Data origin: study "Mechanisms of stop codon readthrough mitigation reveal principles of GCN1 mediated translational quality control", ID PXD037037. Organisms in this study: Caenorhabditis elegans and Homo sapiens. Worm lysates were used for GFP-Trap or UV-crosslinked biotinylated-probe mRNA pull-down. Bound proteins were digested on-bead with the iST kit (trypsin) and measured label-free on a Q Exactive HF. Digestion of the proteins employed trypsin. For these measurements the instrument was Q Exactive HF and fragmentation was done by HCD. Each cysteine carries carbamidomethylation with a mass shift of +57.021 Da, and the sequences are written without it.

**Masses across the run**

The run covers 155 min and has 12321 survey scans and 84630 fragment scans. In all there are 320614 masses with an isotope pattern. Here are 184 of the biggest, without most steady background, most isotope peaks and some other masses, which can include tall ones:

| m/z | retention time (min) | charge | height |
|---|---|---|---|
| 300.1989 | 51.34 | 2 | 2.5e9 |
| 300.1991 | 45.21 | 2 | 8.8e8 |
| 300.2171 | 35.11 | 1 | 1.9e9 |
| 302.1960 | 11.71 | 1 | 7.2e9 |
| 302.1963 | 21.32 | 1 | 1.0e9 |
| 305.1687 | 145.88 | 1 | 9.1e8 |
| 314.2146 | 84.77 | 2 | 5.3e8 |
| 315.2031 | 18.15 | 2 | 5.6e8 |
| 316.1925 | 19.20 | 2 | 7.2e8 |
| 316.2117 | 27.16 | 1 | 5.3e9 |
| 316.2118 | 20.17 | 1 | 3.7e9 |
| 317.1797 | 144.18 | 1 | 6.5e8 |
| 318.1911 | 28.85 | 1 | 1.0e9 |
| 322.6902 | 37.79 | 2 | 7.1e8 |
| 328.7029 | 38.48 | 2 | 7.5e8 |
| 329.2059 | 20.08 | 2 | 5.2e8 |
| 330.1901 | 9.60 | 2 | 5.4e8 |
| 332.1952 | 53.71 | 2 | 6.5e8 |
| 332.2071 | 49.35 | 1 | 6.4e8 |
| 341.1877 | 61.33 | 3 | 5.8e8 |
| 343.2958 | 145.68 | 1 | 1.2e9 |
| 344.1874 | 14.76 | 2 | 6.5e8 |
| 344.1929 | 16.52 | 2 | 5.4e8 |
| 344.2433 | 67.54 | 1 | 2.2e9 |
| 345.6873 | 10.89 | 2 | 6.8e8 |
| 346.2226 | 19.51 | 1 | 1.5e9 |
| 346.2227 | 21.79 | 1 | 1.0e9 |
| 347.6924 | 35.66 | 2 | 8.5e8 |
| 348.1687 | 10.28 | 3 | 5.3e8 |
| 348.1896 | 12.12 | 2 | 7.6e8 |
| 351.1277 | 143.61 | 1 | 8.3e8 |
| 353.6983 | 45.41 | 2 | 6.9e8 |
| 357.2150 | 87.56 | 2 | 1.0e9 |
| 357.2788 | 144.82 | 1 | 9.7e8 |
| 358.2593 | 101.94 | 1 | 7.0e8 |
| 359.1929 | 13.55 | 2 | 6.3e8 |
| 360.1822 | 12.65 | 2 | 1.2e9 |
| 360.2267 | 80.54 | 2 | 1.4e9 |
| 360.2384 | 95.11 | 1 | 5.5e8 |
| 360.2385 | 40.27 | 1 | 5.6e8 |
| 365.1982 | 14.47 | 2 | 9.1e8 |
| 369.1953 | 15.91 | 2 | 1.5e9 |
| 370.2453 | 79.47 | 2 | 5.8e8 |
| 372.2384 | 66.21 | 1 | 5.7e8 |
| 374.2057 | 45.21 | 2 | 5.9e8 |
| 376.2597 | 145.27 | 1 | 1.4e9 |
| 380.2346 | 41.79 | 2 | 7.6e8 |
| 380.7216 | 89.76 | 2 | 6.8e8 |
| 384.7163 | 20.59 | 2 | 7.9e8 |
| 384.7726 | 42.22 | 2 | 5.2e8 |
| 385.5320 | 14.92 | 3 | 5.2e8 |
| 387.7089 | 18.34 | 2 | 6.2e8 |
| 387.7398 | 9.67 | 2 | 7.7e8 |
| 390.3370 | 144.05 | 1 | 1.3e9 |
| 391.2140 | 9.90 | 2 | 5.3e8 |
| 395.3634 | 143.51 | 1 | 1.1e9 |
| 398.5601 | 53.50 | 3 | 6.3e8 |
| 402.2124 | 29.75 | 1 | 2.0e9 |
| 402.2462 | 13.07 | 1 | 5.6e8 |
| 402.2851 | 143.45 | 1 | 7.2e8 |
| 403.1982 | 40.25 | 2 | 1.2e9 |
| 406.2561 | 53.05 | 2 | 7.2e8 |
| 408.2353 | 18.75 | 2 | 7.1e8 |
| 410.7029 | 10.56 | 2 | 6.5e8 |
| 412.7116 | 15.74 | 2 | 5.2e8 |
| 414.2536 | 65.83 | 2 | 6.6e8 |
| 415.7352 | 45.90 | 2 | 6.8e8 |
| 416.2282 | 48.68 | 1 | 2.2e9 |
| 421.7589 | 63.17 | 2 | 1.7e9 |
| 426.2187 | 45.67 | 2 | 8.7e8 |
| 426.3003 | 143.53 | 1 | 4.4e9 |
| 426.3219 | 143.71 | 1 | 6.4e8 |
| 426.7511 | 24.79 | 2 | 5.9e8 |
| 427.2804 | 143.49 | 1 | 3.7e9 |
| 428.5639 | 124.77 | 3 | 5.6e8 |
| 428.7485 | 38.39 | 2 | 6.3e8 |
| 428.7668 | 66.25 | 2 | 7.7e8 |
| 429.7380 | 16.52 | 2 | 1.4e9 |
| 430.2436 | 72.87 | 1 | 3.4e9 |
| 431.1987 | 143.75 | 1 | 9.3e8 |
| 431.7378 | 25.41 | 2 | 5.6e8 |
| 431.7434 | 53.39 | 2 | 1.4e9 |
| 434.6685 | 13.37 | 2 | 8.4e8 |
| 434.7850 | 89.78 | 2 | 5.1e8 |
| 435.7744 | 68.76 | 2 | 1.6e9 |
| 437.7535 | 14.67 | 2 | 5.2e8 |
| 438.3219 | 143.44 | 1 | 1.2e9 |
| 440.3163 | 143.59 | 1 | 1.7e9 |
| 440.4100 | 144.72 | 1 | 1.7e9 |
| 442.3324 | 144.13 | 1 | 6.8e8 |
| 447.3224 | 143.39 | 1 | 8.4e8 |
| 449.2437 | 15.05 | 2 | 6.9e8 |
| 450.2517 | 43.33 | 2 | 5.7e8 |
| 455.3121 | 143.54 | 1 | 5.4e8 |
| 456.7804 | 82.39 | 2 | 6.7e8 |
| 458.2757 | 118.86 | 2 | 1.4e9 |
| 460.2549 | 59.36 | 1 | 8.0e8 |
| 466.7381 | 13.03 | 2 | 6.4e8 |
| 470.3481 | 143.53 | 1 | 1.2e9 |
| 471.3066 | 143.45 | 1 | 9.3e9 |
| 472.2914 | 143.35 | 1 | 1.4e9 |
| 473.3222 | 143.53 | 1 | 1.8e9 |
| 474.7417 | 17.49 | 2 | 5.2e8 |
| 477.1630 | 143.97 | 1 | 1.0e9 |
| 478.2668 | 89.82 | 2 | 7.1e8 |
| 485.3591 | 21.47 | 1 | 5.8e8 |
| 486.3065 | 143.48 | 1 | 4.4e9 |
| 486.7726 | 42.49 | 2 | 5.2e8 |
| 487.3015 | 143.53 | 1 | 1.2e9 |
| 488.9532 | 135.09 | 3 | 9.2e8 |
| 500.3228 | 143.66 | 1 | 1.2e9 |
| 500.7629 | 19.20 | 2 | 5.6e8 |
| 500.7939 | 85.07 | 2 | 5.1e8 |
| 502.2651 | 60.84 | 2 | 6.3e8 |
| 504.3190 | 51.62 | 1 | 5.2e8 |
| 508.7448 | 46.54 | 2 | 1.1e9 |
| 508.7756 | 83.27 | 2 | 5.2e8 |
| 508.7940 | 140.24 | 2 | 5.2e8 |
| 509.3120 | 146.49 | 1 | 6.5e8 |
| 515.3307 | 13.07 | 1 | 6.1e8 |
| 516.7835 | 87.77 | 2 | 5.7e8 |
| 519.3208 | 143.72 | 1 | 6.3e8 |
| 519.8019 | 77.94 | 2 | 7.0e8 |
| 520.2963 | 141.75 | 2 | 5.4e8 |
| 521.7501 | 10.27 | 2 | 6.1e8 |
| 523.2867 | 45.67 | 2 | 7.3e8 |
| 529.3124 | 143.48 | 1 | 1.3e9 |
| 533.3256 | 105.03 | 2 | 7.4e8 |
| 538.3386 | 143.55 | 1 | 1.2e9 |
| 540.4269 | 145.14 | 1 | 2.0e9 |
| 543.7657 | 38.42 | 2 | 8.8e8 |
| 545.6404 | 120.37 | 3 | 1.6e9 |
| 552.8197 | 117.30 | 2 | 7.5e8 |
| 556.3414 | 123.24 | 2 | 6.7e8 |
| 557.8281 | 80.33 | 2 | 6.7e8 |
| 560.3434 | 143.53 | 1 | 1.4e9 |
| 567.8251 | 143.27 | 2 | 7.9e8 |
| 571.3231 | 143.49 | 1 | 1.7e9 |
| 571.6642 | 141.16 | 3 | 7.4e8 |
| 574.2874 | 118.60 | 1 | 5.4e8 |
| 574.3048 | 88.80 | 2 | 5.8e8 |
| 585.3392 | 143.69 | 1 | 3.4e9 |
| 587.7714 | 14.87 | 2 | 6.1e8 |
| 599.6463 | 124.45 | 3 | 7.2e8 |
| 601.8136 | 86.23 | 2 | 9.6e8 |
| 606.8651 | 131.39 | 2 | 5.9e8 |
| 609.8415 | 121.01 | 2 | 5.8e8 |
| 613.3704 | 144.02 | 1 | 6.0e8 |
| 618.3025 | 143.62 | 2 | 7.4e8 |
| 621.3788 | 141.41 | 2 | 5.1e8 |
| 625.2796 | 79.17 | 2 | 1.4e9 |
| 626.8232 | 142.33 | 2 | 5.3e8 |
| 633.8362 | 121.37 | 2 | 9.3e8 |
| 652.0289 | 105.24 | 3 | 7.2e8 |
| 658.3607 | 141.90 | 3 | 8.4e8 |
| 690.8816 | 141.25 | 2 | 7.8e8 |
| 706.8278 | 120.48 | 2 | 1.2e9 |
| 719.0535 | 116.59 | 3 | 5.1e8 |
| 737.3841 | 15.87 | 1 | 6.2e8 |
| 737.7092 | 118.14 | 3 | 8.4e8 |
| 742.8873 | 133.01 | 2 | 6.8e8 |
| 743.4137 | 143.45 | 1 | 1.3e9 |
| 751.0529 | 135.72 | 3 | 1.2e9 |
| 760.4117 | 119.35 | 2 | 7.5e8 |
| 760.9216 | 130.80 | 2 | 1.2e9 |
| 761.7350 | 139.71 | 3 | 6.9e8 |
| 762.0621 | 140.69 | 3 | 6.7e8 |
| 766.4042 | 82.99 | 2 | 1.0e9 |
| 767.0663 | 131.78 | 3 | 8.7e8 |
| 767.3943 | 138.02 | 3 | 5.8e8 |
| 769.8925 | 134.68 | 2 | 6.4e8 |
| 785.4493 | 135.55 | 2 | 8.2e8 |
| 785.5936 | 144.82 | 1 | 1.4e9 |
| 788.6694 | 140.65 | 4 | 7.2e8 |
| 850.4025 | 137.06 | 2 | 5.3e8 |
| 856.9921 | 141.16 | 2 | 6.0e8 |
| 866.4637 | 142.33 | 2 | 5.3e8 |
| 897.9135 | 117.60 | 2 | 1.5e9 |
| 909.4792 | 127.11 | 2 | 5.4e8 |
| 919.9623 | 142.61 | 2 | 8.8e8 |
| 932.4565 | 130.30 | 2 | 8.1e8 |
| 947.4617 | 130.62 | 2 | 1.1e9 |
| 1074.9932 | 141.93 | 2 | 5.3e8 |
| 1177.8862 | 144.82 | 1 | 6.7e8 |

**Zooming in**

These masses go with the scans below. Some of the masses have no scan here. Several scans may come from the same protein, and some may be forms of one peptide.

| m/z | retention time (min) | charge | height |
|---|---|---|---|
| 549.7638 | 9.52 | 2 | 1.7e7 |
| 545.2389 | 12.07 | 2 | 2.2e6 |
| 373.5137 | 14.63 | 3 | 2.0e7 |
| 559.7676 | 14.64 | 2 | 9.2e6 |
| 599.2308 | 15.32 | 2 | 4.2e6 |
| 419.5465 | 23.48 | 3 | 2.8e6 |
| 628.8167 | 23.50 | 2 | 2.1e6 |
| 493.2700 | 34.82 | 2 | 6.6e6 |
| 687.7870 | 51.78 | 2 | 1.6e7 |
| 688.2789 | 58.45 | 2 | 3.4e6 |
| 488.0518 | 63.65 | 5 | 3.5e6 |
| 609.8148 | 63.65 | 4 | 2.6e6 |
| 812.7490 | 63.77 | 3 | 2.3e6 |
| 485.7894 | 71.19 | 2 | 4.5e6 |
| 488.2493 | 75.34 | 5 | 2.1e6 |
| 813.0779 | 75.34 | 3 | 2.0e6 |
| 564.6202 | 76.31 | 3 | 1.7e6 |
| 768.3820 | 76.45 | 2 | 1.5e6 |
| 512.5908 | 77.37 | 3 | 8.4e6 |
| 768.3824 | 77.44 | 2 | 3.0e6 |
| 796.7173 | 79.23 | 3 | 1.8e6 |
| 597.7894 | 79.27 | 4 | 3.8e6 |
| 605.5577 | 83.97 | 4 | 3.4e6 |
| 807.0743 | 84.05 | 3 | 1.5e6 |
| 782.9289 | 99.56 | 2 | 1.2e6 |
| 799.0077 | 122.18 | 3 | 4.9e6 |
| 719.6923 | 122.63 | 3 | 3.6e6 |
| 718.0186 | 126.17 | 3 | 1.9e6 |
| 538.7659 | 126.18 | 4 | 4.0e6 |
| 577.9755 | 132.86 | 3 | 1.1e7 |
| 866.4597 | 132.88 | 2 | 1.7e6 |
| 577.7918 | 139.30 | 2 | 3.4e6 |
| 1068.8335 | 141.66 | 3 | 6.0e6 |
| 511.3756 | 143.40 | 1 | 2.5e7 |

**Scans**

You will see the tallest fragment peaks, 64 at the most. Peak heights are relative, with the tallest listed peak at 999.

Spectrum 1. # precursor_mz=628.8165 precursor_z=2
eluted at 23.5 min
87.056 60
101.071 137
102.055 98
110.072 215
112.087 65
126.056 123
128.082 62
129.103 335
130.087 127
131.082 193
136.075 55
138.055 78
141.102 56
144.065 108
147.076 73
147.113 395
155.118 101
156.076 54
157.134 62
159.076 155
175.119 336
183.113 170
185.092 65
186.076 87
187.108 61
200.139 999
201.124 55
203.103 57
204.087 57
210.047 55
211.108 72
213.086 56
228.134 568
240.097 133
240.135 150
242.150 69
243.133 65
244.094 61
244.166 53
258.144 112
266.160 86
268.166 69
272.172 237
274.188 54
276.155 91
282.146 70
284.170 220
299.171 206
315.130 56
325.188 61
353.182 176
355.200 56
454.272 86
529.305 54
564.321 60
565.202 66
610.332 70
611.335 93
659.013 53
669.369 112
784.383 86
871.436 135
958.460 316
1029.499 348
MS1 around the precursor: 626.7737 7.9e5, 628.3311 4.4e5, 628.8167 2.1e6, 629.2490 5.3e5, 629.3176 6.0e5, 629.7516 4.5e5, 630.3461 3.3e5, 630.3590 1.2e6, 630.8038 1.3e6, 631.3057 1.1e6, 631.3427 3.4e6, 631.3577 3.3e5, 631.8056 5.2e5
Possible peptides:
- NLASSDSQGLHK | confident
Ion assignments: 147.113 [y1], 284.170 [y2], 454.272 [y4], 669.369 [y6], 871.436 [y8], 958.460 [y9], 1029.499 [y10], 228.134 [b2], 299.171 [b3], 129.103 [y1-18], 130.087 [y1-17], 266.160 [y2-18], 211.108 [b2-17], 282.146 [b3-17], 87.056 [a1], 200.139 [a2], 131.082 [internal-AS-28], 159.076 [internal-AS], 101.071 [Imm-Q], 110.072 [Imm-H]

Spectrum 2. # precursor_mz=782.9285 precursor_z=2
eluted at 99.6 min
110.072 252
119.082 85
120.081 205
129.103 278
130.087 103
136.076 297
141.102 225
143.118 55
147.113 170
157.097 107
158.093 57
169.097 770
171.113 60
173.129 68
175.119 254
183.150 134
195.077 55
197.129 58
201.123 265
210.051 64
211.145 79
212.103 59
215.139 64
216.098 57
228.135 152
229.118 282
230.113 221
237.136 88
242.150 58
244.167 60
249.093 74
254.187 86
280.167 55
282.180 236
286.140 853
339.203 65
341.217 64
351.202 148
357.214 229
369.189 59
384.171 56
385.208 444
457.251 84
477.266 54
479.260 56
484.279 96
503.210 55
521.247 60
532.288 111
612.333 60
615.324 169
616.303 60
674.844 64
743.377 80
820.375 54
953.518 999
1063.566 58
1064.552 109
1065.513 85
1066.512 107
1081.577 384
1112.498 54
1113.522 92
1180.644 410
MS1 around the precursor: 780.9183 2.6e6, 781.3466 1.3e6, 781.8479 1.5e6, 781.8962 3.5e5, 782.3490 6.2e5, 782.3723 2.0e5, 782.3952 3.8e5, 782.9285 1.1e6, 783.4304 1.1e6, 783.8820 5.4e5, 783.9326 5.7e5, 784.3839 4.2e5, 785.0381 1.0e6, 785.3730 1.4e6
Possible peptides:
- DLGVVQPLQGTAPNR | confident
Ion assignments: 175.119 [y1], 457.251 [y4], 615.324 [y6], 743.377 [y7], 953.518 [y9], 477.266 [y9(2+)], 1081.577 [y10], 1180.644 [y11], 229.118 [b2], 286.140 [b3], 385.208 [b4], 484.279 [b5], 612.333 [b6], 158.093 [y1-17], 369.189 [y3-17], 1063.566 [y10-18], 1064.552 [y10-17], 532.288 [y10-18(2+)], 201.123 [a2], 357.214 [a4], 129.103 [internal-GV-28], 141.102 [internal-AP-28], 143.118 [internal-LG-28], 157.097 [internal-GV], 169.097 [internal-AP], 171.113 [internal-LG], 183.150 [internal-PL-28], 211.145 [internal-PL], 212.103 [internal-PN], 228.135 [internal-VQ], 230.113 [internal-GTA], 242.150 [internal-LQ], 339.203 [internal-QPL]

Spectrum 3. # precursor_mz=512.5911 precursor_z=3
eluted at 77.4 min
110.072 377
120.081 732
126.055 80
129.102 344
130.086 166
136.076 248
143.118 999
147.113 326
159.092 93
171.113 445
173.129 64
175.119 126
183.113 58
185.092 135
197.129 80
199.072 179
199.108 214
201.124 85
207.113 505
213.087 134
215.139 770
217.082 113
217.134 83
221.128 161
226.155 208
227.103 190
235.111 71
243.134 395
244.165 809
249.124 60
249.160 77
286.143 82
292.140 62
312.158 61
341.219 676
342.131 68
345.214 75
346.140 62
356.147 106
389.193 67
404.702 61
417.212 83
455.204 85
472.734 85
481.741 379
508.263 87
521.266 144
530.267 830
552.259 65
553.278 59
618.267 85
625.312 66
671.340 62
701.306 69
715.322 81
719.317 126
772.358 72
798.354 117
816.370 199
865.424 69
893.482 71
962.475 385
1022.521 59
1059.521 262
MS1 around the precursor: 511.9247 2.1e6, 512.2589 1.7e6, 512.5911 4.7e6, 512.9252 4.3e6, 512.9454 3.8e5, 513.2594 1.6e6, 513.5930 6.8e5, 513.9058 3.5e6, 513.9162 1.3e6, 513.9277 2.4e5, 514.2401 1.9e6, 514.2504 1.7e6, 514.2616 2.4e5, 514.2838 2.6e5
Possible peptides:
- IESFPPGHYYTPK | confident
Ion assignments: 147.113 [y1], 244.165 [y2], 345.214 [y3], 404.702 [y6(2+)], 962.475 [y8], 481.741 [y8(2+)], 1059.521 [y9], 530.267 [y9(2+)], 243.134 [b2], 671.340 [b6], 865.424 [b8], 129.102 [y1-18], 130.086 [y1-17], 226.155 [y2-18], 472.734 [y8-18(2+)], 521.266 [y9-18(2+)], 312.158 [b3-18], 215.139 [a2], 171.113 [internal-TP-28], 199.072 [internal-ES-18], 199.108 [internal-TP], 217.082 [internal-ES], 292.140 [internal-PGH], 389.193 [internal-PPGH], 455.204 [internal-PGHY], 552.259 [internal-PPGHY], 618.267 [internal-PGHYY], 715.322 [internal-PPGHYY], 719.317 [internal-PGHYYT], 110.072 [Imm-H], 120.081 [Imm-F], 136.076 [Imm-Y]

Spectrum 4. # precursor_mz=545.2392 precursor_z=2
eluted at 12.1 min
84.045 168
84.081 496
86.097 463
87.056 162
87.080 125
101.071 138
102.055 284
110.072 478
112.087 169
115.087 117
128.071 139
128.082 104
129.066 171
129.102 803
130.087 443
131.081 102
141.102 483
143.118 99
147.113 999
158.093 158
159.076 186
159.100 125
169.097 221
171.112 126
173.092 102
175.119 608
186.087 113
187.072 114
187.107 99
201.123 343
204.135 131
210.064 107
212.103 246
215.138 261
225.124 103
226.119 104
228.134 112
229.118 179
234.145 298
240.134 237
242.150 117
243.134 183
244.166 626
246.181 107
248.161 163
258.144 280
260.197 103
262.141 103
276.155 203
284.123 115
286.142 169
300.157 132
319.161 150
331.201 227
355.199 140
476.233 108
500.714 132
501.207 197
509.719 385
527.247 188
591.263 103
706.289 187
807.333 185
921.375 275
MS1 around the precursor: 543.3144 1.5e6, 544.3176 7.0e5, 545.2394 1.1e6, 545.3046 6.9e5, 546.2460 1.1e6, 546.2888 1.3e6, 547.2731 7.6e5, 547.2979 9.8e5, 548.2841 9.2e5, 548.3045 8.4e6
Possible peptides:
- APNTDDAEEK | confident
Ion assignments: 147.113 [y1], 276.155 [y2], 476.233 [y4], 591.263 [y5], 706.289 [y6], 807.333 [y7], 921.375 [y8], 509.719 [y9(2+)], 169.097 [b2], 129.102 [y1-18], 130.087 [y1-17], 258.144 [y2-18], 500.714 [y9-18(2+)], 501.207 [y9-17(2+)], 141.102 [a2], 84.045 [Imm-E-18], 84.081 [Imm-K-17], 87.056 [Imm-N], 102.055 [Imm-E]

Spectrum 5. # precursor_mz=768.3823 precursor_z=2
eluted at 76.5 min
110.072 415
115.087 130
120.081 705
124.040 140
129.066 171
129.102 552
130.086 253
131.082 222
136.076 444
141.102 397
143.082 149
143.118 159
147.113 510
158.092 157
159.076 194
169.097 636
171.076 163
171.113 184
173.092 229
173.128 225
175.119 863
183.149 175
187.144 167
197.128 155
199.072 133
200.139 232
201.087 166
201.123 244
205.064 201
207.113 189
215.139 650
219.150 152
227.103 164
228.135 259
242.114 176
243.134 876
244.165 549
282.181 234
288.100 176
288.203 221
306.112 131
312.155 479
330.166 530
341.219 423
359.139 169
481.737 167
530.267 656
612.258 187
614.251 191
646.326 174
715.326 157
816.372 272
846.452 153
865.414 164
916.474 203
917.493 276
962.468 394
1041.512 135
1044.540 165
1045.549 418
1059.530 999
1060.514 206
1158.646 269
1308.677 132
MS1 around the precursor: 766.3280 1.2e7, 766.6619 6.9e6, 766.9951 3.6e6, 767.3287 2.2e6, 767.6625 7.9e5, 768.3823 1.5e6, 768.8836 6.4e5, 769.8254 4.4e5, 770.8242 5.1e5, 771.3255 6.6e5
Same neutral mass as scan 3, at another charge. Recurring here: that scan's b2, b8, y1, y2, y8, y8(2+), y9 and y9(2+).
Possible peptides:
- IESFPPGHYYTPK | confident
Ion assignments: 147.113 [y1], 244.165 [y2], 962.468 [y8], 481.737 [y8(2+)], 1059.530 [y9], 530.267 [y9(2+)], 243.134 [b2], 330.166 [b3], 865.414 [b8], 129.102 [y1-18], 130.086 [y1-17], 1041.512 [y9-18], 312.155 [b3-18], 215.139 [a2], 110.072 [Imm-H], 120.081 [Imm-F], 136.076 [Imm-Y]

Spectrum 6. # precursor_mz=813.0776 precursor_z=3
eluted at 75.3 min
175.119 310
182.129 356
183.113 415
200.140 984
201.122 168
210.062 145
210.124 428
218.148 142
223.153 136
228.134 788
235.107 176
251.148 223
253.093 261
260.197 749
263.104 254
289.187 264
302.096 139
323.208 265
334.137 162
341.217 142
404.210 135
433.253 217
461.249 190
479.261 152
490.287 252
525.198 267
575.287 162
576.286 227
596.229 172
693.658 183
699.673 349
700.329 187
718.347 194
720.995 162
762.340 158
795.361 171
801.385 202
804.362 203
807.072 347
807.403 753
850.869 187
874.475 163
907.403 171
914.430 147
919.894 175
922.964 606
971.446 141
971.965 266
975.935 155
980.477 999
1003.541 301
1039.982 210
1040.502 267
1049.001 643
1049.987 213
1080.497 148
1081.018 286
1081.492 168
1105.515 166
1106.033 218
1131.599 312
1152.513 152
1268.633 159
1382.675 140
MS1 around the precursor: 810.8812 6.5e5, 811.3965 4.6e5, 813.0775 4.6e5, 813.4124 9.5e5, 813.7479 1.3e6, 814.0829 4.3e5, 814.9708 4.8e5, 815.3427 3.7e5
Possible peptides:
- QVIHN[+0.9840]GEIYNHQELRDTELK | probable
Ion assignments: 260.197 [y2], 490.287 [y4], 1003.541 [y8], 1131.599 [y9], 922.964 [y15(2+)], 980.477 [y16(2+)], 1049.001 [y17(2+)], 699.673 [y17(3+)], 228.134 [b2], 341.217 [b3], 971.965 [y16-17(2+)], 210.124 [b2-18], 323.208 [b3-18], 461.249 [b4-17], 762.340 [b7-17], 200.140 [a2], 807.072 [precursor-18(3+)], 807.403 [precursor-17(3+)], 223.153 [internal-IH-28], 251.148 [internal-IH], 253.093 [internal-HN[+0.9840]], 302.096 [internal-N[+0.9840]GE]

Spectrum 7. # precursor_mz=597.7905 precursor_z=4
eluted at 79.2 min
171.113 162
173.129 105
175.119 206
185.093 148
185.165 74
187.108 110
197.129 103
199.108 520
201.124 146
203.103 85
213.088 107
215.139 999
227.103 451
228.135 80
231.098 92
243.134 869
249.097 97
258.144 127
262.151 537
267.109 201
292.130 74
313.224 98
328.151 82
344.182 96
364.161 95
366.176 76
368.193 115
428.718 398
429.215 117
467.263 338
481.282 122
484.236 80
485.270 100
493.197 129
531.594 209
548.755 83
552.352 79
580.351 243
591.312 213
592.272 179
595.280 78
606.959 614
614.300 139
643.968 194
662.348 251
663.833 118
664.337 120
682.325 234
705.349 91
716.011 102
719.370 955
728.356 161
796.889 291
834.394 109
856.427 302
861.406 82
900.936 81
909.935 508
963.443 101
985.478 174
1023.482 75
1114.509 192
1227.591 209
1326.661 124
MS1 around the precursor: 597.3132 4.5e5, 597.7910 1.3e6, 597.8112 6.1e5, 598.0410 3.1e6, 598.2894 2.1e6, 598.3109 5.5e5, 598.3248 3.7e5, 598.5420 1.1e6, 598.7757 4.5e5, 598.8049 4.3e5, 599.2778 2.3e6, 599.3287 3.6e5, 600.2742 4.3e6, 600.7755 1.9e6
Possible peptides:
- IETPEPEHEVIEEHGASLESR | confident
Ion assignments: 175.119 [y1], 262.151 [y2], 591.312 [y5], 662.348 [y6], 719.370 [y7], 856.427 [y8], 428.718 [y8(2+)], 985.478 [y9], 1114.509 [y10], 1227.591 [y11], 614.300 [y11(2+)], 1326.661 [y12], 663.833 [y12(2+)], 728.356 [y13(2+)], 796.889 [y14(2+)], 531.594 [y14(3+)], 861.406 [y15(2+)], 909.935 [y16(2+)], 606.959 [y16(3+)], 682.325 [y18(3+)], 716.011 [y19(3+)], 243.134 [b2], 344.182 [b3], 484.236 [y9-18(2+)], 548.755 [y10-18(2+)], 900.936 [y16-18(2+)], 215.139 [a2], 171.113 [internal-TP-28], 173.129 [internal-SL-28], 199.108 [internal-TP], 201.124 [internal-SL], 203.103 [internal-ET-28], 213.088 [internal-ET-18], 227.103 [internal-PE], 231.098 [internal-ET], 249.097 [internal-EH-18], 267.109 [internal-EH], 328.151 [internal-ETP], 364.161 [internal-PEH], 366.176 [internal-HEV], 592.272 [internal-PEHEV], 664.337 [y12(2+) M+1]

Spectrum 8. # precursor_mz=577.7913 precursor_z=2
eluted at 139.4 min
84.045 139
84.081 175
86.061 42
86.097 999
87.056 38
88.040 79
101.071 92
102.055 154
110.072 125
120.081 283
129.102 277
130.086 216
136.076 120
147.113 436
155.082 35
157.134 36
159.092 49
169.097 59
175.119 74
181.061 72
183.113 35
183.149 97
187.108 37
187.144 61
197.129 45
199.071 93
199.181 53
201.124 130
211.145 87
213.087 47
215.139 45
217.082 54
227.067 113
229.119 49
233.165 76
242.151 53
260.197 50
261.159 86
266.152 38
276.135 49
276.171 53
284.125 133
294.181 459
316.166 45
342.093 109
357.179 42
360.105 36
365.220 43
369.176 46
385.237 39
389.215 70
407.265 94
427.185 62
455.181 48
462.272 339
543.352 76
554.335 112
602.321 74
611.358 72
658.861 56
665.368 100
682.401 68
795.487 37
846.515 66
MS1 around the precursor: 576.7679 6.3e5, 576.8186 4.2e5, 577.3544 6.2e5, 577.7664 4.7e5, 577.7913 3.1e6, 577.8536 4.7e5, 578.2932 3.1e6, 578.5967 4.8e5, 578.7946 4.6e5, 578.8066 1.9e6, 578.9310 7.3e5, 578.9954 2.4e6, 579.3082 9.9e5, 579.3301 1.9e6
Possible peptides:
- EDDLQFLFK | confident
Ion assignments: 147.113 [y1], 294.181 [y2], 407.265 [y3], 554.335 [y4], 682.401 [y5], 795.487 [y6], 360.105 [b3], 129.102 [y1-18], 130.086 [y1-17], 276.171 [y2-18], 665.368 [y5-17], 227.067 [b2-18], 342.093 [b3-18], 455.181 [b4-18], 102.055 [a1], 217.082 [a2], 201.124 [internal-DL-28], 229.119 [internal-DL], 233.165 [internal-FL-28], 242.151 [internal-LQ], 261.159 [internal-FL], 276.135 [internal-QF], 357.179 [internal-DLQ], 84.045 [Imm-E-18], 84.081 [Imm-K-17], 86.097 [Imm-L/I], 88.040 [Imm-D], 101.071 [Imm-Q], 120.081 [Imm-F]

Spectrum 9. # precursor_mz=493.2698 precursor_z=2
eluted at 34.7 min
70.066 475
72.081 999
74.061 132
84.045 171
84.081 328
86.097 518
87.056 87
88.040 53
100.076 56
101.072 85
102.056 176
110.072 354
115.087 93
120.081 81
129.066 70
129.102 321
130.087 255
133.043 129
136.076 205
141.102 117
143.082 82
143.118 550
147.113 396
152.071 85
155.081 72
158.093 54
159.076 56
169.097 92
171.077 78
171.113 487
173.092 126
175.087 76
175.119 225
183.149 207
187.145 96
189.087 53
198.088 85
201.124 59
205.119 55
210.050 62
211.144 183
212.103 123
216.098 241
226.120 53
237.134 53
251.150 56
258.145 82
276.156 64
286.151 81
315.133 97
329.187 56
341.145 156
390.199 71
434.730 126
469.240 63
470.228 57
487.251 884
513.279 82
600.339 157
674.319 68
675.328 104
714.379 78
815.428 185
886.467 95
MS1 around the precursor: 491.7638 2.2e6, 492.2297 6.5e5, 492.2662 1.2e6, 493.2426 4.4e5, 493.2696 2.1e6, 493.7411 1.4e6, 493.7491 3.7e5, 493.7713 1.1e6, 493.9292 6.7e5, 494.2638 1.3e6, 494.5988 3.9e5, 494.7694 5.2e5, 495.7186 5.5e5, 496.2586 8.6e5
Possible peptides:
- VATNLPNEK | confident
Ion assignments: 147.113 [y1], 276.156 [y2], 390.199 [y3], 487.251 [y4], 600.339 [y5], 714.379 [y6], 815.428 [y7], 886.467 [y8], 171.113 [b2], 129.102 [y1-18], 130.087 [y1-17], 258.145 [y2-18], 469.240 [y4-18], 470.228 [y4-17], 434.730 [y8-18(2+)], 143.118 [a2], 155.081 [internal-AT-18], 173.092 [internal-AT], 183.149 [internal-LP-28], 198.088 [internal-TN-18], 211.144 [internal-LP], 212.103 [internal-PN], 216.098 [internal-TN], 341.145 [internal-PNE], 70.066 [Imm-P], 72.081 [Imm-V], 74.061 [Imm-T], 84.045 [Imm-E-18], 84.081 [Imm-K-17], 86.097 [Imm-L/I], 87.056 [Imm-N], 102.056 [Imm-E]

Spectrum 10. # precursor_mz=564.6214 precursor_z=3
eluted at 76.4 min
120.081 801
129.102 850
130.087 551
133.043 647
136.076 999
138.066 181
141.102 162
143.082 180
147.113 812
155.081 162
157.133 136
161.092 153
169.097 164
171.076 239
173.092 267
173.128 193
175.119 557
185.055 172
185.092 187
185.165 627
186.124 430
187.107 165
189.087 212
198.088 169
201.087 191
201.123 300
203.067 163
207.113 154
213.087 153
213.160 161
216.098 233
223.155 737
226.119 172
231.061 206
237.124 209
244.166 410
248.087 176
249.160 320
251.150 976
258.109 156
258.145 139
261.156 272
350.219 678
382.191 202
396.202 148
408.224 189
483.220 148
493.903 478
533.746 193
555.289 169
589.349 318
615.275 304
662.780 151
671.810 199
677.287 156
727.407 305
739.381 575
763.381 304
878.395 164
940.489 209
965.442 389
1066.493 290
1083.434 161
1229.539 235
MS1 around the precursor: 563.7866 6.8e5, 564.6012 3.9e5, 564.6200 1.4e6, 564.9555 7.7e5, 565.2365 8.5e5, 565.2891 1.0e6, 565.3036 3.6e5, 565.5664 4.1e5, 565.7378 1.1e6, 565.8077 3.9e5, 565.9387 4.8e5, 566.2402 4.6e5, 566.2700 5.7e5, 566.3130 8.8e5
Possible peptides: no confident match

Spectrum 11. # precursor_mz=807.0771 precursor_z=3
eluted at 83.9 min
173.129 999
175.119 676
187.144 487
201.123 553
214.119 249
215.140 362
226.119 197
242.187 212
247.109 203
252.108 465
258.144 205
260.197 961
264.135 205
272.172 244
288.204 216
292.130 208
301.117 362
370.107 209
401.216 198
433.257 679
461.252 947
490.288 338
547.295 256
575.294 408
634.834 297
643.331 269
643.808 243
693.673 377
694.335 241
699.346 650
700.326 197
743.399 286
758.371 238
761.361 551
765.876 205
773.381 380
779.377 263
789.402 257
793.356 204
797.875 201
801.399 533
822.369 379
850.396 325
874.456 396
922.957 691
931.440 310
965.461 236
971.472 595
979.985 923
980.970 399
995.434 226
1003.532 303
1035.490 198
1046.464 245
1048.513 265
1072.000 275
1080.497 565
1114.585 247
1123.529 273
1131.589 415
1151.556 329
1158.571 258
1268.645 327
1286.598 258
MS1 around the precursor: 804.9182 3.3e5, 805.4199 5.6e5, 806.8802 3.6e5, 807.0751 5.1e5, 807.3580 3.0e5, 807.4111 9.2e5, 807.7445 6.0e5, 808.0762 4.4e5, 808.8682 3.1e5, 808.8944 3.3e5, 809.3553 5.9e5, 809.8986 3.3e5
Compared with scan 6, the neutral mass is about 18.00 Da lighter. Shared peaks include that scan's y2, y4, y8, y9 and y15(2+).
Possible peptides:
- [-17.0265]-QVIHNGEIYNHQELRDTELK | confident
Ion assignments: 260.197 [y2], 490.288 [y4], 1003.532 [y8], 1131.589 [y9], 1268.645 [y10], 634.834 [y10(2+)], 773.381 [y12(2+)], 922.957 [y15(2+)], 979.985 [y16(2+)], 1048.513 [y17(2+)], 699.346 [y17(3+)], 461.252 [b4], 575.294 [b5], 761.361 [b7], 874.456 [b8], 1151.556 [b10], 965.461 [b16(2+)], 1080.497 [b18(2+)], 242.187 [y2-18], 743.399 [y6-18], 1114.585 [y9-17], 971.472 [y16-17(2+)], 700.326 [b12-17(2+)], 1072.000 [b18-17(2+)], 433.257 [a4], 547.295 [a5], 801.399 [precursor-17(3+)], 252.108 [internal-HN], 301.117 [internal-NGE]

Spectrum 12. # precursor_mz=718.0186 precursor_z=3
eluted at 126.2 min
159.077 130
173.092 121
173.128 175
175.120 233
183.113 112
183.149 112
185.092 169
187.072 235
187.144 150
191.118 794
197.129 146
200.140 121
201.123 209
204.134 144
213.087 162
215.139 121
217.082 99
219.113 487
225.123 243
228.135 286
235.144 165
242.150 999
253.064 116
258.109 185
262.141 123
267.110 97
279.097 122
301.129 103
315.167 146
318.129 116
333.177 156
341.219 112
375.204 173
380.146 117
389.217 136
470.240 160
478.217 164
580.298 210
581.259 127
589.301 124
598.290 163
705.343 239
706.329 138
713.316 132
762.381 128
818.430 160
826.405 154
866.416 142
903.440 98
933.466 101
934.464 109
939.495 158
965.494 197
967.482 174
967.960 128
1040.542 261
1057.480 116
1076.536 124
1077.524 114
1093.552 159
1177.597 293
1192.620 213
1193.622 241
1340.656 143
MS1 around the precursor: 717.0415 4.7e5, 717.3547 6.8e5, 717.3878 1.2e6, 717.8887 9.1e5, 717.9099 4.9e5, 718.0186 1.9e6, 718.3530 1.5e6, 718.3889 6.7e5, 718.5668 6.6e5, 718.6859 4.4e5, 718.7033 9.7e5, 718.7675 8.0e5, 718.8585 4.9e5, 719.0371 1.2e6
Possible peptides:
- FATTDYLYHTLLDQHEGK | confident
Ion assignments: 204.134 [y2], 333.177 [y3], 470.240 [y4], 598.290 [y5], 713.316 [y6], 826.405 [y7], 939.495 [y8], 1040.542 [y9], 1177.597 [y10], 589.301 [y10(2+)], 1340.656 [y11], 866.416 [y14(2+)], 967.482 [y16(2+)], 219.113 [b2], 315.167 [y3-18], 581.259 [y5-17], 580.298 [y10-18(2+)], 191.118 [a2], 318.129 [internal-TTD], 380.146 [internal-TDY]

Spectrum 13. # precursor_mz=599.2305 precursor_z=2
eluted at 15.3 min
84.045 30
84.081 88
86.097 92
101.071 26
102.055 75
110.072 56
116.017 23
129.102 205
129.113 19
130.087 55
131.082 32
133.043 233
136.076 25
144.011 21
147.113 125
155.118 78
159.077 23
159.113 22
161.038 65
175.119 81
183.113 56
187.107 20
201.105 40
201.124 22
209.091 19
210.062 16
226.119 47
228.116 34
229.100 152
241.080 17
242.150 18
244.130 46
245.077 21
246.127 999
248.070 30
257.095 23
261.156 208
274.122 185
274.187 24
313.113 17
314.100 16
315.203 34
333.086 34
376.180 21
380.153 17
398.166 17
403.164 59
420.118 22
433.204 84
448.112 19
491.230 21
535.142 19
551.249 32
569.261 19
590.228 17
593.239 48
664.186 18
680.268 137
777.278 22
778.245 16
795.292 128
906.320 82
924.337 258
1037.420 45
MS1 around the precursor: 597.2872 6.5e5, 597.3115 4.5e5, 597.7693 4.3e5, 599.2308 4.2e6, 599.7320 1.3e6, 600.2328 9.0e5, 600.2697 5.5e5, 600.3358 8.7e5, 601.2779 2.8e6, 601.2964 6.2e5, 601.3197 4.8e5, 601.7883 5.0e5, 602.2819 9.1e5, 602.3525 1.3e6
Possible peptides:
- CLEDSCGDNK | confident
Ion assignments: 147.113 [y1], 261.156 [y2], 376.180 [y3], 433.204 [y4], 593.239 [y5], 680.268 [y6], 795.292 [y7], 924.337 [y8], 1037.420 [y9], 274.122 [b2], 403.164 [b3], 129.102 [y1-18], 130.087 [y1-17], 244.130 [y2-17], 777.278 [y7-18], 906.320 [y8-18], 133.043 [a1], 246.127 [a2], 590.228 [precursor-18(2+)], 245.077 [internal-ED], 248.070 [internal-SC], 333.086 [internal-CGD], 420.118 [internal-DSCG], 84.045 [Imm-E-18], 84.081 [Imm-K-17], 86.097 [Imm-L/I], 102.055 [Imm-E]

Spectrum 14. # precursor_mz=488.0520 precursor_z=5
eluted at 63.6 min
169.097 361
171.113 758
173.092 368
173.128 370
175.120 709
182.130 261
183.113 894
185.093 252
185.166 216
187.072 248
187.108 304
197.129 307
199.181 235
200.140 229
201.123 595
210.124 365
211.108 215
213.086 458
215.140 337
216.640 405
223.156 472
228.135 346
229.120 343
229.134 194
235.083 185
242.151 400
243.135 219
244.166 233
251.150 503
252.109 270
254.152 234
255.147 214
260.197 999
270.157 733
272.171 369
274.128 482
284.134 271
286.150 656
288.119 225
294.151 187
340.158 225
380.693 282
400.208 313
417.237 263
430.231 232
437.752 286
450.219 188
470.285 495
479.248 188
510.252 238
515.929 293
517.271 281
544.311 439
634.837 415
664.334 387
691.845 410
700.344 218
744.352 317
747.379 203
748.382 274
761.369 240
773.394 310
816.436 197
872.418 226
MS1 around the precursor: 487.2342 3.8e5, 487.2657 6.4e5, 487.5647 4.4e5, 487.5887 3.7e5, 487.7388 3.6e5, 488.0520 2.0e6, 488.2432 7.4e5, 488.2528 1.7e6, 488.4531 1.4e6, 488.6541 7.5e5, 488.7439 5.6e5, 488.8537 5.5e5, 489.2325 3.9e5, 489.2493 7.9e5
Compared with scan 11, the neutral mass is about 17.01 Da heavier. The peaks in common include scan 11's y2, y10(2+) and y12(2+).
Possible peptides:
- QVIHNGEIYNHQELRDTELK | probable
Ion assignments: 260.197 [y2], 437.752 [y7(2+)], 634.837 [y10(2+)], 691.845 [y11(2+)], 773.394 [y12(2+)], 515.929 [y12(3+)], 228.135 [b2], 294.151 [y5-18(2+)], 210.124 [b2-18], 211.108 [b2-17], 761.369 [b7-17], 380.693 [b7-18(2+)], 200.140 [a2]

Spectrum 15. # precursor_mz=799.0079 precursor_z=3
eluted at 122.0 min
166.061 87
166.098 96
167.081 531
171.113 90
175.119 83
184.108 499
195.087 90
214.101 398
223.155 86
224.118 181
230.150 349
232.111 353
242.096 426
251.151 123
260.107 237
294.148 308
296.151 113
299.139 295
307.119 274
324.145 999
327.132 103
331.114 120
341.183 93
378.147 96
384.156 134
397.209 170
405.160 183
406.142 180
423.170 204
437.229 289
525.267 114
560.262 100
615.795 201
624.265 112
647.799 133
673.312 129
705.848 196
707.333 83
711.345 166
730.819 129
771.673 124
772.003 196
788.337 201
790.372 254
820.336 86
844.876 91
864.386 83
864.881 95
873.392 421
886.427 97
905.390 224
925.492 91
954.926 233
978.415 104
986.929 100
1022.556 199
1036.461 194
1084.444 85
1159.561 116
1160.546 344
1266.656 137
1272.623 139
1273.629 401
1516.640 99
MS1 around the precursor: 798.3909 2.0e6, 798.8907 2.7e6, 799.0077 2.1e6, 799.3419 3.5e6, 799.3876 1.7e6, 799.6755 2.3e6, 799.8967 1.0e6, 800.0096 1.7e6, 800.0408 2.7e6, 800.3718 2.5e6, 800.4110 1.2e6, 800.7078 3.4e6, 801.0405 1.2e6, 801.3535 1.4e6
Possible peptides:
- QMYYGIDDDGRYFFSNEM[+15.9949]K | probable
Ion assignments: 294.148 [y2], 624.265 [y5], 647.799 [y10(2+)], 820.336 [y13(2+)], 905.390 [y15(2+)], 260.107 [b2], 423.170 [b3], 230.150 [y2-64], 707.333 [y6-64], 615.795 [y10-64(2+)], 788.337 [y13-64(2+)], 873.392 [y15-64(2+)], 242.096 [b2-18], 405.160 [b3-18], 406.142 [b3-17], 232.111 [a2], 384.156 [internal-YYG]
Further peaks fit a co-eluting peptide: WHLGEYVWQSYK/2 at m/z 798.39, with 324.145 [b2], 397.209 [y3], 437.229 [b3], 525.267 [y4], 711.345 [y5], 1272.623 [y10]

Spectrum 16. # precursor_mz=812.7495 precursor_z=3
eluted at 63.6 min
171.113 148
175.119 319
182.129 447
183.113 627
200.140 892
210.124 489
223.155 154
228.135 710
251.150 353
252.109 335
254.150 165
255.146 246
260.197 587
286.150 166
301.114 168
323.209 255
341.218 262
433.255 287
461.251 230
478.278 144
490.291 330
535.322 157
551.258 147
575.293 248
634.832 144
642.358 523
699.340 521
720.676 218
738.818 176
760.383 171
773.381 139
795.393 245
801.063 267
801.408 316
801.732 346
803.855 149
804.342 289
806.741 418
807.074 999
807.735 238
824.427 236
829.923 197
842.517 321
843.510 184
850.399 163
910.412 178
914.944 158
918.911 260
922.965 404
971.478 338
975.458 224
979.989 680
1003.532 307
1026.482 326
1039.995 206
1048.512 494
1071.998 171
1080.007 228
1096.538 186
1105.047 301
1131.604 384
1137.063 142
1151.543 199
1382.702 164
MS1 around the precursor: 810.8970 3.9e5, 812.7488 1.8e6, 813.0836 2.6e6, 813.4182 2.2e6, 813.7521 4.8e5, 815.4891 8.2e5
The same neutral mass as scan 14, in a different charge state and at about the same time. Shared peaks include that scan's b2, y2, y10(2+) and y12(2+).
Possible peptides:
- QVIHNGEIYNHQELRDTELK | confident
Ion assignments: 260.197 [y2], 490.291 [y4], 1003.532 [y8], 1131.604 [y9], 634.832 [y10(2+)], 1382.702 [y11], 773.381 [y12(2+)], 829.923 [y13(2+)], 922.965 [y15(2+)], 979.989 [y16(2+)], 1048.512 [y17(2+)], 699.340 [y17(3+)], 1105.047 [y18(2+)], 228.135 [b2], 341.218 [b3], 478.278 [b4], 971.478 [y16-17(2+)], 1039.995 [y17-17(2+)], 1096.538 [y18-17(2+)], 210.124 [b2-18], 323.209 [b3-18], 461.251 [b4-17], 575.293 [b5-17], 760.383 [b7-18], 1151.543 [b10-17], 1080.007 [b18-18(2+)], 1137.063 [b19-17(2+)], 200.140 [a2], 806.741 [precursor-18(3+)], 807.074 [precursor-17(3+)], 223.155 [internal-IH-28], 251.150 [internal-IH], 252.109 [internal-HN], 301.114 [internal-NGE]

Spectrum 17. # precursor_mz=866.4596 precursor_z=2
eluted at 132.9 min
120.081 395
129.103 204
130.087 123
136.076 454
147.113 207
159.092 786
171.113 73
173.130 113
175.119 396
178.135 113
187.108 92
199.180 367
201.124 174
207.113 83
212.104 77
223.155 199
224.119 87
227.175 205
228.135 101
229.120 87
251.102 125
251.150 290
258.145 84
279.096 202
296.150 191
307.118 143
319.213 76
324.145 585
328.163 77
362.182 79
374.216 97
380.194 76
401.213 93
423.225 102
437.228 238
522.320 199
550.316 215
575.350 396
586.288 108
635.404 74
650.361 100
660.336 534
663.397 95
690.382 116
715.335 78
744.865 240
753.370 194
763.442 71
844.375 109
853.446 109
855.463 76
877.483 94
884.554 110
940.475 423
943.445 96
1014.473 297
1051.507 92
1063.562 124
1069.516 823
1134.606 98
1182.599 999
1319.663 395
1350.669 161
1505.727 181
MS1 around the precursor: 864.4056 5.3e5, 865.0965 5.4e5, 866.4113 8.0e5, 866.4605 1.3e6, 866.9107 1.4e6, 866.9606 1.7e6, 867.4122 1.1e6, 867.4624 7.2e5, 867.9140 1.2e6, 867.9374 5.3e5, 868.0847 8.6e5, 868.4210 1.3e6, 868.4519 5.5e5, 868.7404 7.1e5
Possible peptides:
- LIWHLESYDVTSIR | confident
Ion assignments: 175.119 [y1], 575.350 [y5], 690.382 [y6], 853.446 [y7], 940.475 [y8], 1069.516 [y9], 1182.599 [y10], 1319.663 [y11], 660.336 [y11(2+)], 1505.727 [y12], 753.370 [y12(2+)], 227.175 [b2], 550.316 [b4], 663.397 [b5], 1051.507 [y9-18], 744.865 [y12-17(2+)], 199.180 [a2], 522.320 [a4], 635.404 [a5], 173.130 [internal-VT-28], 201.124 [internal-VT], 223.155 [internal-HL-28], 251.102 [internal-SY], 251.150 [internal-HL], 296.150 [internal-WH-28], 324.145 [internal-WH], 362.182 [internal-HLE-18], 380.194 [internal-HLE], 437.228 [internal-IWH], 136.076 [Imm-Y], 159.092 [Imm-W]
Further peaks fit a co-eluting peptide: YDINNVAVEEYFEK/2 at m/z 866.91, with 147.113 [y1], 279.096 [b2], 423.225 [y3], 586.288 [y4], 715.335 [y5], 844.375 [y6], 943.445 [y7], 1014.473 [y8]

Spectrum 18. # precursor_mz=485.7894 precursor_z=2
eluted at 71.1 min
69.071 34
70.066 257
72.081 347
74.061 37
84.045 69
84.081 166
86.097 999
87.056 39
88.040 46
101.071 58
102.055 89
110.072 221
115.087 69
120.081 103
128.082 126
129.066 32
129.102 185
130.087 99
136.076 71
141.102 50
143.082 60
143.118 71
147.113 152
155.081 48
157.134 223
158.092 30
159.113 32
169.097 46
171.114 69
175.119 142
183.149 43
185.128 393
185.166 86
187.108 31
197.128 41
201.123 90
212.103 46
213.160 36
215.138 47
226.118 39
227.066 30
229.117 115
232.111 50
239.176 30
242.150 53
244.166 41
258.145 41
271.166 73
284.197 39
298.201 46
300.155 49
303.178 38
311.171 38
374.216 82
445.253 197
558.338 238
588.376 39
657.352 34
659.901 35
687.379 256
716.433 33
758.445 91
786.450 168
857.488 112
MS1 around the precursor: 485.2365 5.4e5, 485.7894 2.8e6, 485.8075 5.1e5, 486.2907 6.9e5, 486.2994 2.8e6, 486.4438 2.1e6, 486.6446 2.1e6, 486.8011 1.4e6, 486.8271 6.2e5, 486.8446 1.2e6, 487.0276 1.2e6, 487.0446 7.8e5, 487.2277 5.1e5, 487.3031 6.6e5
Possible peptides:
- IAVEIAAGAR | confident
Ion assignments: 175.119 [y1], 303.178 [y3], 374.216 [y4], 445.253 [y5], 558.338 [y6], 687.379 [y7], 786.450 [y8], 857.488 [y9], 185.128 [b2], 284.197 [b3], 158.092 [y1-17], 157.134 [a2], 101.071 [internal-AG-28], 115.087 [internal-AA-28], 129.066 [internal-AG], 143.082 [internal-AA], 143.118 [internal-AV-28], 171.114 [internal-AV], 201.123 [internal-VE-28], 229.117 [internal-VE], 300.155 [internal-AVE], 72.081 [Imm-V], 84.045 [Imm-E-18], 86.097 [Imm-L/I], 102.055 [Imm-E]

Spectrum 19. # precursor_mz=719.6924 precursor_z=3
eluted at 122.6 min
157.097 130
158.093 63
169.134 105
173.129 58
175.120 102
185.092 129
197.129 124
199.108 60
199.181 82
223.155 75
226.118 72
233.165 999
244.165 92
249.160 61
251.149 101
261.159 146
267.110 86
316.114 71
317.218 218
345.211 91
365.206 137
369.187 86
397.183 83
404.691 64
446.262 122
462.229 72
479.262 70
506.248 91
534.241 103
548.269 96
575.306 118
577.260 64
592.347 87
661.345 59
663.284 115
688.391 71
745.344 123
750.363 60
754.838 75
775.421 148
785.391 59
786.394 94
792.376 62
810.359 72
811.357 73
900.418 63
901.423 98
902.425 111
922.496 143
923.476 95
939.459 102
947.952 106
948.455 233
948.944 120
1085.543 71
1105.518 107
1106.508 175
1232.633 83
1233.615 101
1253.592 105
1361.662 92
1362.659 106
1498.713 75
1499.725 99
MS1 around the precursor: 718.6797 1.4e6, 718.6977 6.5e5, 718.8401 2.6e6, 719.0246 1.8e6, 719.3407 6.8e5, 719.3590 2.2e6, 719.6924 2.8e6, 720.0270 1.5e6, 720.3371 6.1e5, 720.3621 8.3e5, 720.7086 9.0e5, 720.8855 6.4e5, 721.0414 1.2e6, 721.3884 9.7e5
Possible peptides:
- FIGTTHHEFYFSIEEGIK as its M+2 isotope | confident
Ion assignments: 317.218 [y3], 446.262 [y4], 575.306 [y5], 688.391 [y6], 775.421 [y7], 922.496 [y8], 1085.543 [y9], 1232.633 [y10], 1361.662 [y11], 1498.713 [y12], 947.952 [y16(2+)], 261.159 [b2], 462.229 [b8(2+)], 233.165 [a2], 316.114 [internal-EEG], 397.183 [internal-GTTH], 948.455 [y16(2+) M+1], 1362.659 [y11 M+1], 1499.725 [y12 M+1]

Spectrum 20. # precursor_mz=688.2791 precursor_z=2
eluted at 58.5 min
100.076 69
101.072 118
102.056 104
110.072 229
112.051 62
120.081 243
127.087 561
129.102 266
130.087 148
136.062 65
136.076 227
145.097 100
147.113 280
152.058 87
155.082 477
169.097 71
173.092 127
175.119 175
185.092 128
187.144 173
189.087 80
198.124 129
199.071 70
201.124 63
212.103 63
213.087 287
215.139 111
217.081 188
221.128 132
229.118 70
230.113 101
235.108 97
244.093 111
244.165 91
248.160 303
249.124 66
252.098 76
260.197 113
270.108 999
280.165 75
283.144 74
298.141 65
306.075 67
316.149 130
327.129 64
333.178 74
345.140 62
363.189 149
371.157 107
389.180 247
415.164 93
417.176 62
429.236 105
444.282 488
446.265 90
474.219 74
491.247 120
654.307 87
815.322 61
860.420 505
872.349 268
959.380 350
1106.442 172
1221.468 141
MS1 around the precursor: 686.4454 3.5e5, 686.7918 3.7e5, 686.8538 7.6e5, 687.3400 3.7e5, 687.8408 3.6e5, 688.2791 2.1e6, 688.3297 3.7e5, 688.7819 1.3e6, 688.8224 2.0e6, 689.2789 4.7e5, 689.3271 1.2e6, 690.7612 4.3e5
Possible peptides:
- GPDFSGCYQ[+0.9840]DTK | possible
Ion assignments: 147.113 [y1], 248.160 [y2], 363.189 [y3], 815.322 [y6], 872.349 [y7], 959.380 [y8], 1106.442 [y9], 1221.468 [y10], 155.082 [b2], 270.108 [b3], 417.176 [b4], 129.102 [y1-18], 130.087 [y1-17], 474.219 [y4-18], 252.098 [b3-18], 127.087 [a2], 389.180 [a4], 185.092 [internal-PD-28], 189.087 [internal-DT-28], 199.071 [internal-DT-18], 213.087 [internal-PD], 217.081 [internal-DT], 235.108 [internal-FS], 120.081 [Imm-F], 136.076 [Imm-Y]

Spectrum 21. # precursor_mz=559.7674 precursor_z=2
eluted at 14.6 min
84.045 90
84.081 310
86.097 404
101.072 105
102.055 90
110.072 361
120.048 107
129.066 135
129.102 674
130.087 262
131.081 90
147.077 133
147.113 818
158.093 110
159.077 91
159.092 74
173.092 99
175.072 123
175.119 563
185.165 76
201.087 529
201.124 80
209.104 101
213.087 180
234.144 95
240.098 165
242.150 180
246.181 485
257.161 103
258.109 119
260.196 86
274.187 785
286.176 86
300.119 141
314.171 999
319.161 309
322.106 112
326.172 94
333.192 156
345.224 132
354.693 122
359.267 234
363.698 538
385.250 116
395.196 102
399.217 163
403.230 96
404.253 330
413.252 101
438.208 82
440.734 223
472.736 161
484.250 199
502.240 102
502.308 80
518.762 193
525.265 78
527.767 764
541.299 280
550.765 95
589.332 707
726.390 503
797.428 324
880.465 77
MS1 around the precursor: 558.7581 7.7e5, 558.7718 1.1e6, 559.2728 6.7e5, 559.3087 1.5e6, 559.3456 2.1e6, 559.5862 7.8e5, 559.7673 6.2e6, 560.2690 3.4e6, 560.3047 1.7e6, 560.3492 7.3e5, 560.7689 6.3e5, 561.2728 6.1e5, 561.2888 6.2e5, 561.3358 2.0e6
Possible peptides:
- SSM[+15.9949]AHSVEVR | confident
Ion assignments: 175.119 [y1], 274.187 [y2], 403.230 [y3], 589.332 [y5], 726.390 [y6], 363.698 [y6(2+)], 797.428 [y7], 399.217 [y7(2+)], 472.736 [y8(2+)], 175.072 [b2], 322.106 [b3], 158.093 [y1-17], 257.161 [y2-17], 354.693 [y6-18(2+)], 880.465 [y8-64], 440.734 [y8-64(2+)], 258.109 [b3-64], 300.119 [b6-18(2+)], 147.077 [a2], 527.767 [precursor-64(2+)], 550.765 [precursor-18(2+)], 84.045 [Imm-E-18], 102.055 [Imm-E], 110.072 [Imm-H]

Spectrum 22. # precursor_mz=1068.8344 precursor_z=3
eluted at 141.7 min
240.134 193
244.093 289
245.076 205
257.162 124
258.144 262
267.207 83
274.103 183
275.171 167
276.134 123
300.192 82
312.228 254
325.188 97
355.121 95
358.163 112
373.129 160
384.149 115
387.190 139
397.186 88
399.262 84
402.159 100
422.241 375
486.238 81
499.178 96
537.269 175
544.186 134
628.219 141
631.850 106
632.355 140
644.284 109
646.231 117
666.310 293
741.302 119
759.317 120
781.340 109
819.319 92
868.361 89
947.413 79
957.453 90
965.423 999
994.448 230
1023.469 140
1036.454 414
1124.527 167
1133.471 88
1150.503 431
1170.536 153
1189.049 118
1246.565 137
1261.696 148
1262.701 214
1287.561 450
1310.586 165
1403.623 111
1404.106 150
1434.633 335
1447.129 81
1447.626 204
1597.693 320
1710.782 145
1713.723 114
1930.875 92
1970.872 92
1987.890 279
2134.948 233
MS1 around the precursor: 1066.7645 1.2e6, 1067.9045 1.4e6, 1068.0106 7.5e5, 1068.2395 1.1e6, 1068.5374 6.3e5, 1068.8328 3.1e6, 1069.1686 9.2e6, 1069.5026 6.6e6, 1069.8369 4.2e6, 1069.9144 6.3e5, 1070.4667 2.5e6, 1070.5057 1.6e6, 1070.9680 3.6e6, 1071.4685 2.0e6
Possible peptides:
- VVLSGEGADEIFGGYLYFHNAPSDEDFQK | confident
Ion assignments: 275.171 [y2], 422.241 [y3], 537.269 [y4], 666.310 [y5], 781.340 [y6], 868.361 [y7], 965.423 [y8], 1036.454 [y9], 1150.503 [y10], 1287.561 [y11], 644.284 [y11(2+)], 1434.633 [y12], 1597.693 [y13], 1710.782 [y14], 1930.875 [y16], 1987.890 [y17], 994.448 [y17(2+)], 2134.948 [y18], 1124.527 [y19(2+)], 1189.049 [y20(2+)], 1246.565 [y21(2+)], 1310.586 [y23(2+)], 1403.623 [y25(2+)], 1447.129 [y26(2+)], 312.228 [b3], 399.262 [b4], 957.453 [b10], 257.162 [y2-18], 258.144 [y2-17], 947.413 [y8-18], 1133.471 [y10-17], 1970.872 [y17-17], 244.093 [internal-GEG], 245.076 [internal-DE], 274.103 [internal-SGE], 276.134 [internal-FQ], 300.192 [internal-VLS], 358.163 [internal-DEI], 387.190 [internal-LSGE], 544.186 [internal-PSDED], 1447.626 [y26(2+) M+1]

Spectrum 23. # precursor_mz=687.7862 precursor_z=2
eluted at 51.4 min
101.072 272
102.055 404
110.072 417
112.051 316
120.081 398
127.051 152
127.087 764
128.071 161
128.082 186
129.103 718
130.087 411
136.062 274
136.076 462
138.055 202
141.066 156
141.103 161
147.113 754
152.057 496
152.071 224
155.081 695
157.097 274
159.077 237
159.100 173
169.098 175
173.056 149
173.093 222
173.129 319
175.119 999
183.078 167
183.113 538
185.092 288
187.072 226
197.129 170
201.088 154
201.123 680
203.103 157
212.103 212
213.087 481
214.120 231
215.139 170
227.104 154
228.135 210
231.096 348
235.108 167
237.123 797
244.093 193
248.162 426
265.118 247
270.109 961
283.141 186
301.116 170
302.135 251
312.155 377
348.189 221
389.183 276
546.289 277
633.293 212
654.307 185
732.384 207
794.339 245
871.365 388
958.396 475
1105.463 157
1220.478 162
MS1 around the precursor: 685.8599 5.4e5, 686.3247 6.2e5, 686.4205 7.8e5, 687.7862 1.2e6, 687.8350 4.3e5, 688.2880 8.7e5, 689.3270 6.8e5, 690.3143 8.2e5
Possible peptides:
- GPDFSGCYQDTK | confident
Ion assignments: 147.113 [y1], 248.162 [y2], 654.307 [y5], 871.365 [y7], 958.396 [y8], 1105.463 [y9], 1220.478 [y10], 155.081 [b2], 270.109 [b3], 129.103 [y1-18], 130.087 [y1-17], 127.087 [a2], 101.072 [Imm-Q], 120.081 [Imm-F], 136.076 [Imm-Y]

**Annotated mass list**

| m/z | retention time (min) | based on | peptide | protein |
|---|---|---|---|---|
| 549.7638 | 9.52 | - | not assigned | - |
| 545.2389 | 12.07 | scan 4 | APNTDDAEEK | dcr-1 |
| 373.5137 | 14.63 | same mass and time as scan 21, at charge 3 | SSM[+15.9949]AHSVEVR | asns-2 |
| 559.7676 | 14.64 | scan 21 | SSM[+15.9949]AHSVEVR | asns-2 |
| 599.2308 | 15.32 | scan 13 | CLEDSCGDNK | asns-2 |
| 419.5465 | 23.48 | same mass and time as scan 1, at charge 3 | NLASSDSQGLHK | dcr-1 |
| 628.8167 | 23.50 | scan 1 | NLASSDSQGLHK | dcr-1 |
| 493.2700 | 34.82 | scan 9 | VATNLPNEK | mif-2 |
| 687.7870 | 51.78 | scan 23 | GPDFSGCYQDTK | asns-2 |
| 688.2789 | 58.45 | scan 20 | GPDFSGCYQ[+0.9840]DTK (only a guess) | asns-2, if the peptide is right |
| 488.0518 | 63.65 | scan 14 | QVIHNGEIYNHQELRDTELK | asns-2 |
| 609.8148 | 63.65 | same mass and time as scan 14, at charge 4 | QVIHNGEIYNHQELRDTELK | asns-2 |
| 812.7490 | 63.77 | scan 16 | QVIHNGEIYNHQELRDTELK | asns-2 |
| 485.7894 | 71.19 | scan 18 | IAVEIAAGAR | mif-2 |
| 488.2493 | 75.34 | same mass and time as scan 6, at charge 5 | QVIHN[+0.9840]GEIYNHQELRDTELK | asns-2 |
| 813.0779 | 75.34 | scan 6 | QVIHN[+0.9840]GEIYNHQELRDTELK | asns-2 |
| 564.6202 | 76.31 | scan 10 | not assigned | - |
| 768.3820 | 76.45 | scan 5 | IESFPPGHYYTPK | asns-2 |
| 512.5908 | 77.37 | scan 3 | IESFPPGHYYTPK | asns-2 |
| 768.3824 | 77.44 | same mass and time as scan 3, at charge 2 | IESFPPGHYYTPK | asns-2 |
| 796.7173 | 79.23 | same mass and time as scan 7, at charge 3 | IETPEPEHEVIEEHGASLESR | rbd-1 |
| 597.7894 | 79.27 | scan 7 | IETPEPEHEVIEEHGASLESR | rbd-1 |
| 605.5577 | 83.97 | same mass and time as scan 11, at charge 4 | [-17.0265]-QVIHNGEIYNHQELRDTELK | asns-2 |
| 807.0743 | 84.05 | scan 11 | [-17.0265]-QVIHNGEIYNHQELRDTELK | asns-2 |
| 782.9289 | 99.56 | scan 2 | DLGVVQPLQGTAPNR | asns-2 |
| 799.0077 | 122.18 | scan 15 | QMYYGIDDDGRYFFSNEM[+15.9949]K | asns-2 |
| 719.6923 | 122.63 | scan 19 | FIGTTHHEFYFSIEEGIK as its M+2 isotope | asns-2 |
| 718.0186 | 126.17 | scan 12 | FATTDYLYHTLLDQHEGK | dcr-1 |
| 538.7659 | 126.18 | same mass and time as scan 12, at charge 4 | FATTDYLYHTLLDQHEGK | dcr-1 |
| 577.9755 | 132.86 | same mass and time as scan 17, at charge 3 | LIWHLESYDVTSIR | asns-2 |
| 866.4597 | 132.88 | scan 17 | LIWHLESYDVTSIR | asns-2 |
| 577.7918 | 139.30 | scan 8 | EDDLQFLFK | rbd-1 |
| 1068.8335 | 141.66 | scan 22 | VVLSGEGADEIFGGYLYFHNAPSDEDFQK | asns-2 |
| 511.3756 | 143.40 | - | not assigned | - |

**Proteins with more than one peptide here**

- Scans 1, 4 and 12: 3 peptides of Endoribonuclease dcr-1 (dcr-1, P34529). These scans cover residues 429-440, 1425-1442 and 1493-1502 of its 1910 residues.
- Scans 2, 3, 5, 6, 11, 13, 14, 15, 16, 17, 19, 21, 22 and 23: 10 peptides of Asparagine synthetase [glutamine-hydrolyzing] (asns-2, Q21463). These scans cover residues 34-45, 59-93, 147-188, 283-300, 305-318, 337-365 and 385-394 of its 567 residues. Scan 20 may belong here too.
- Scans 7 and 8: 2 peptides of RRM domain-containing protein (rbd-1, Q9XU67). These scans cover residues 244-264 and 292-300 of its 872 residues.
- Scans 9 and 18: 2 peptides of MIF-like protein mif-2 (mif-2, Q18785). These scans cover residues 6-14 and 38-47 of its 120 residues.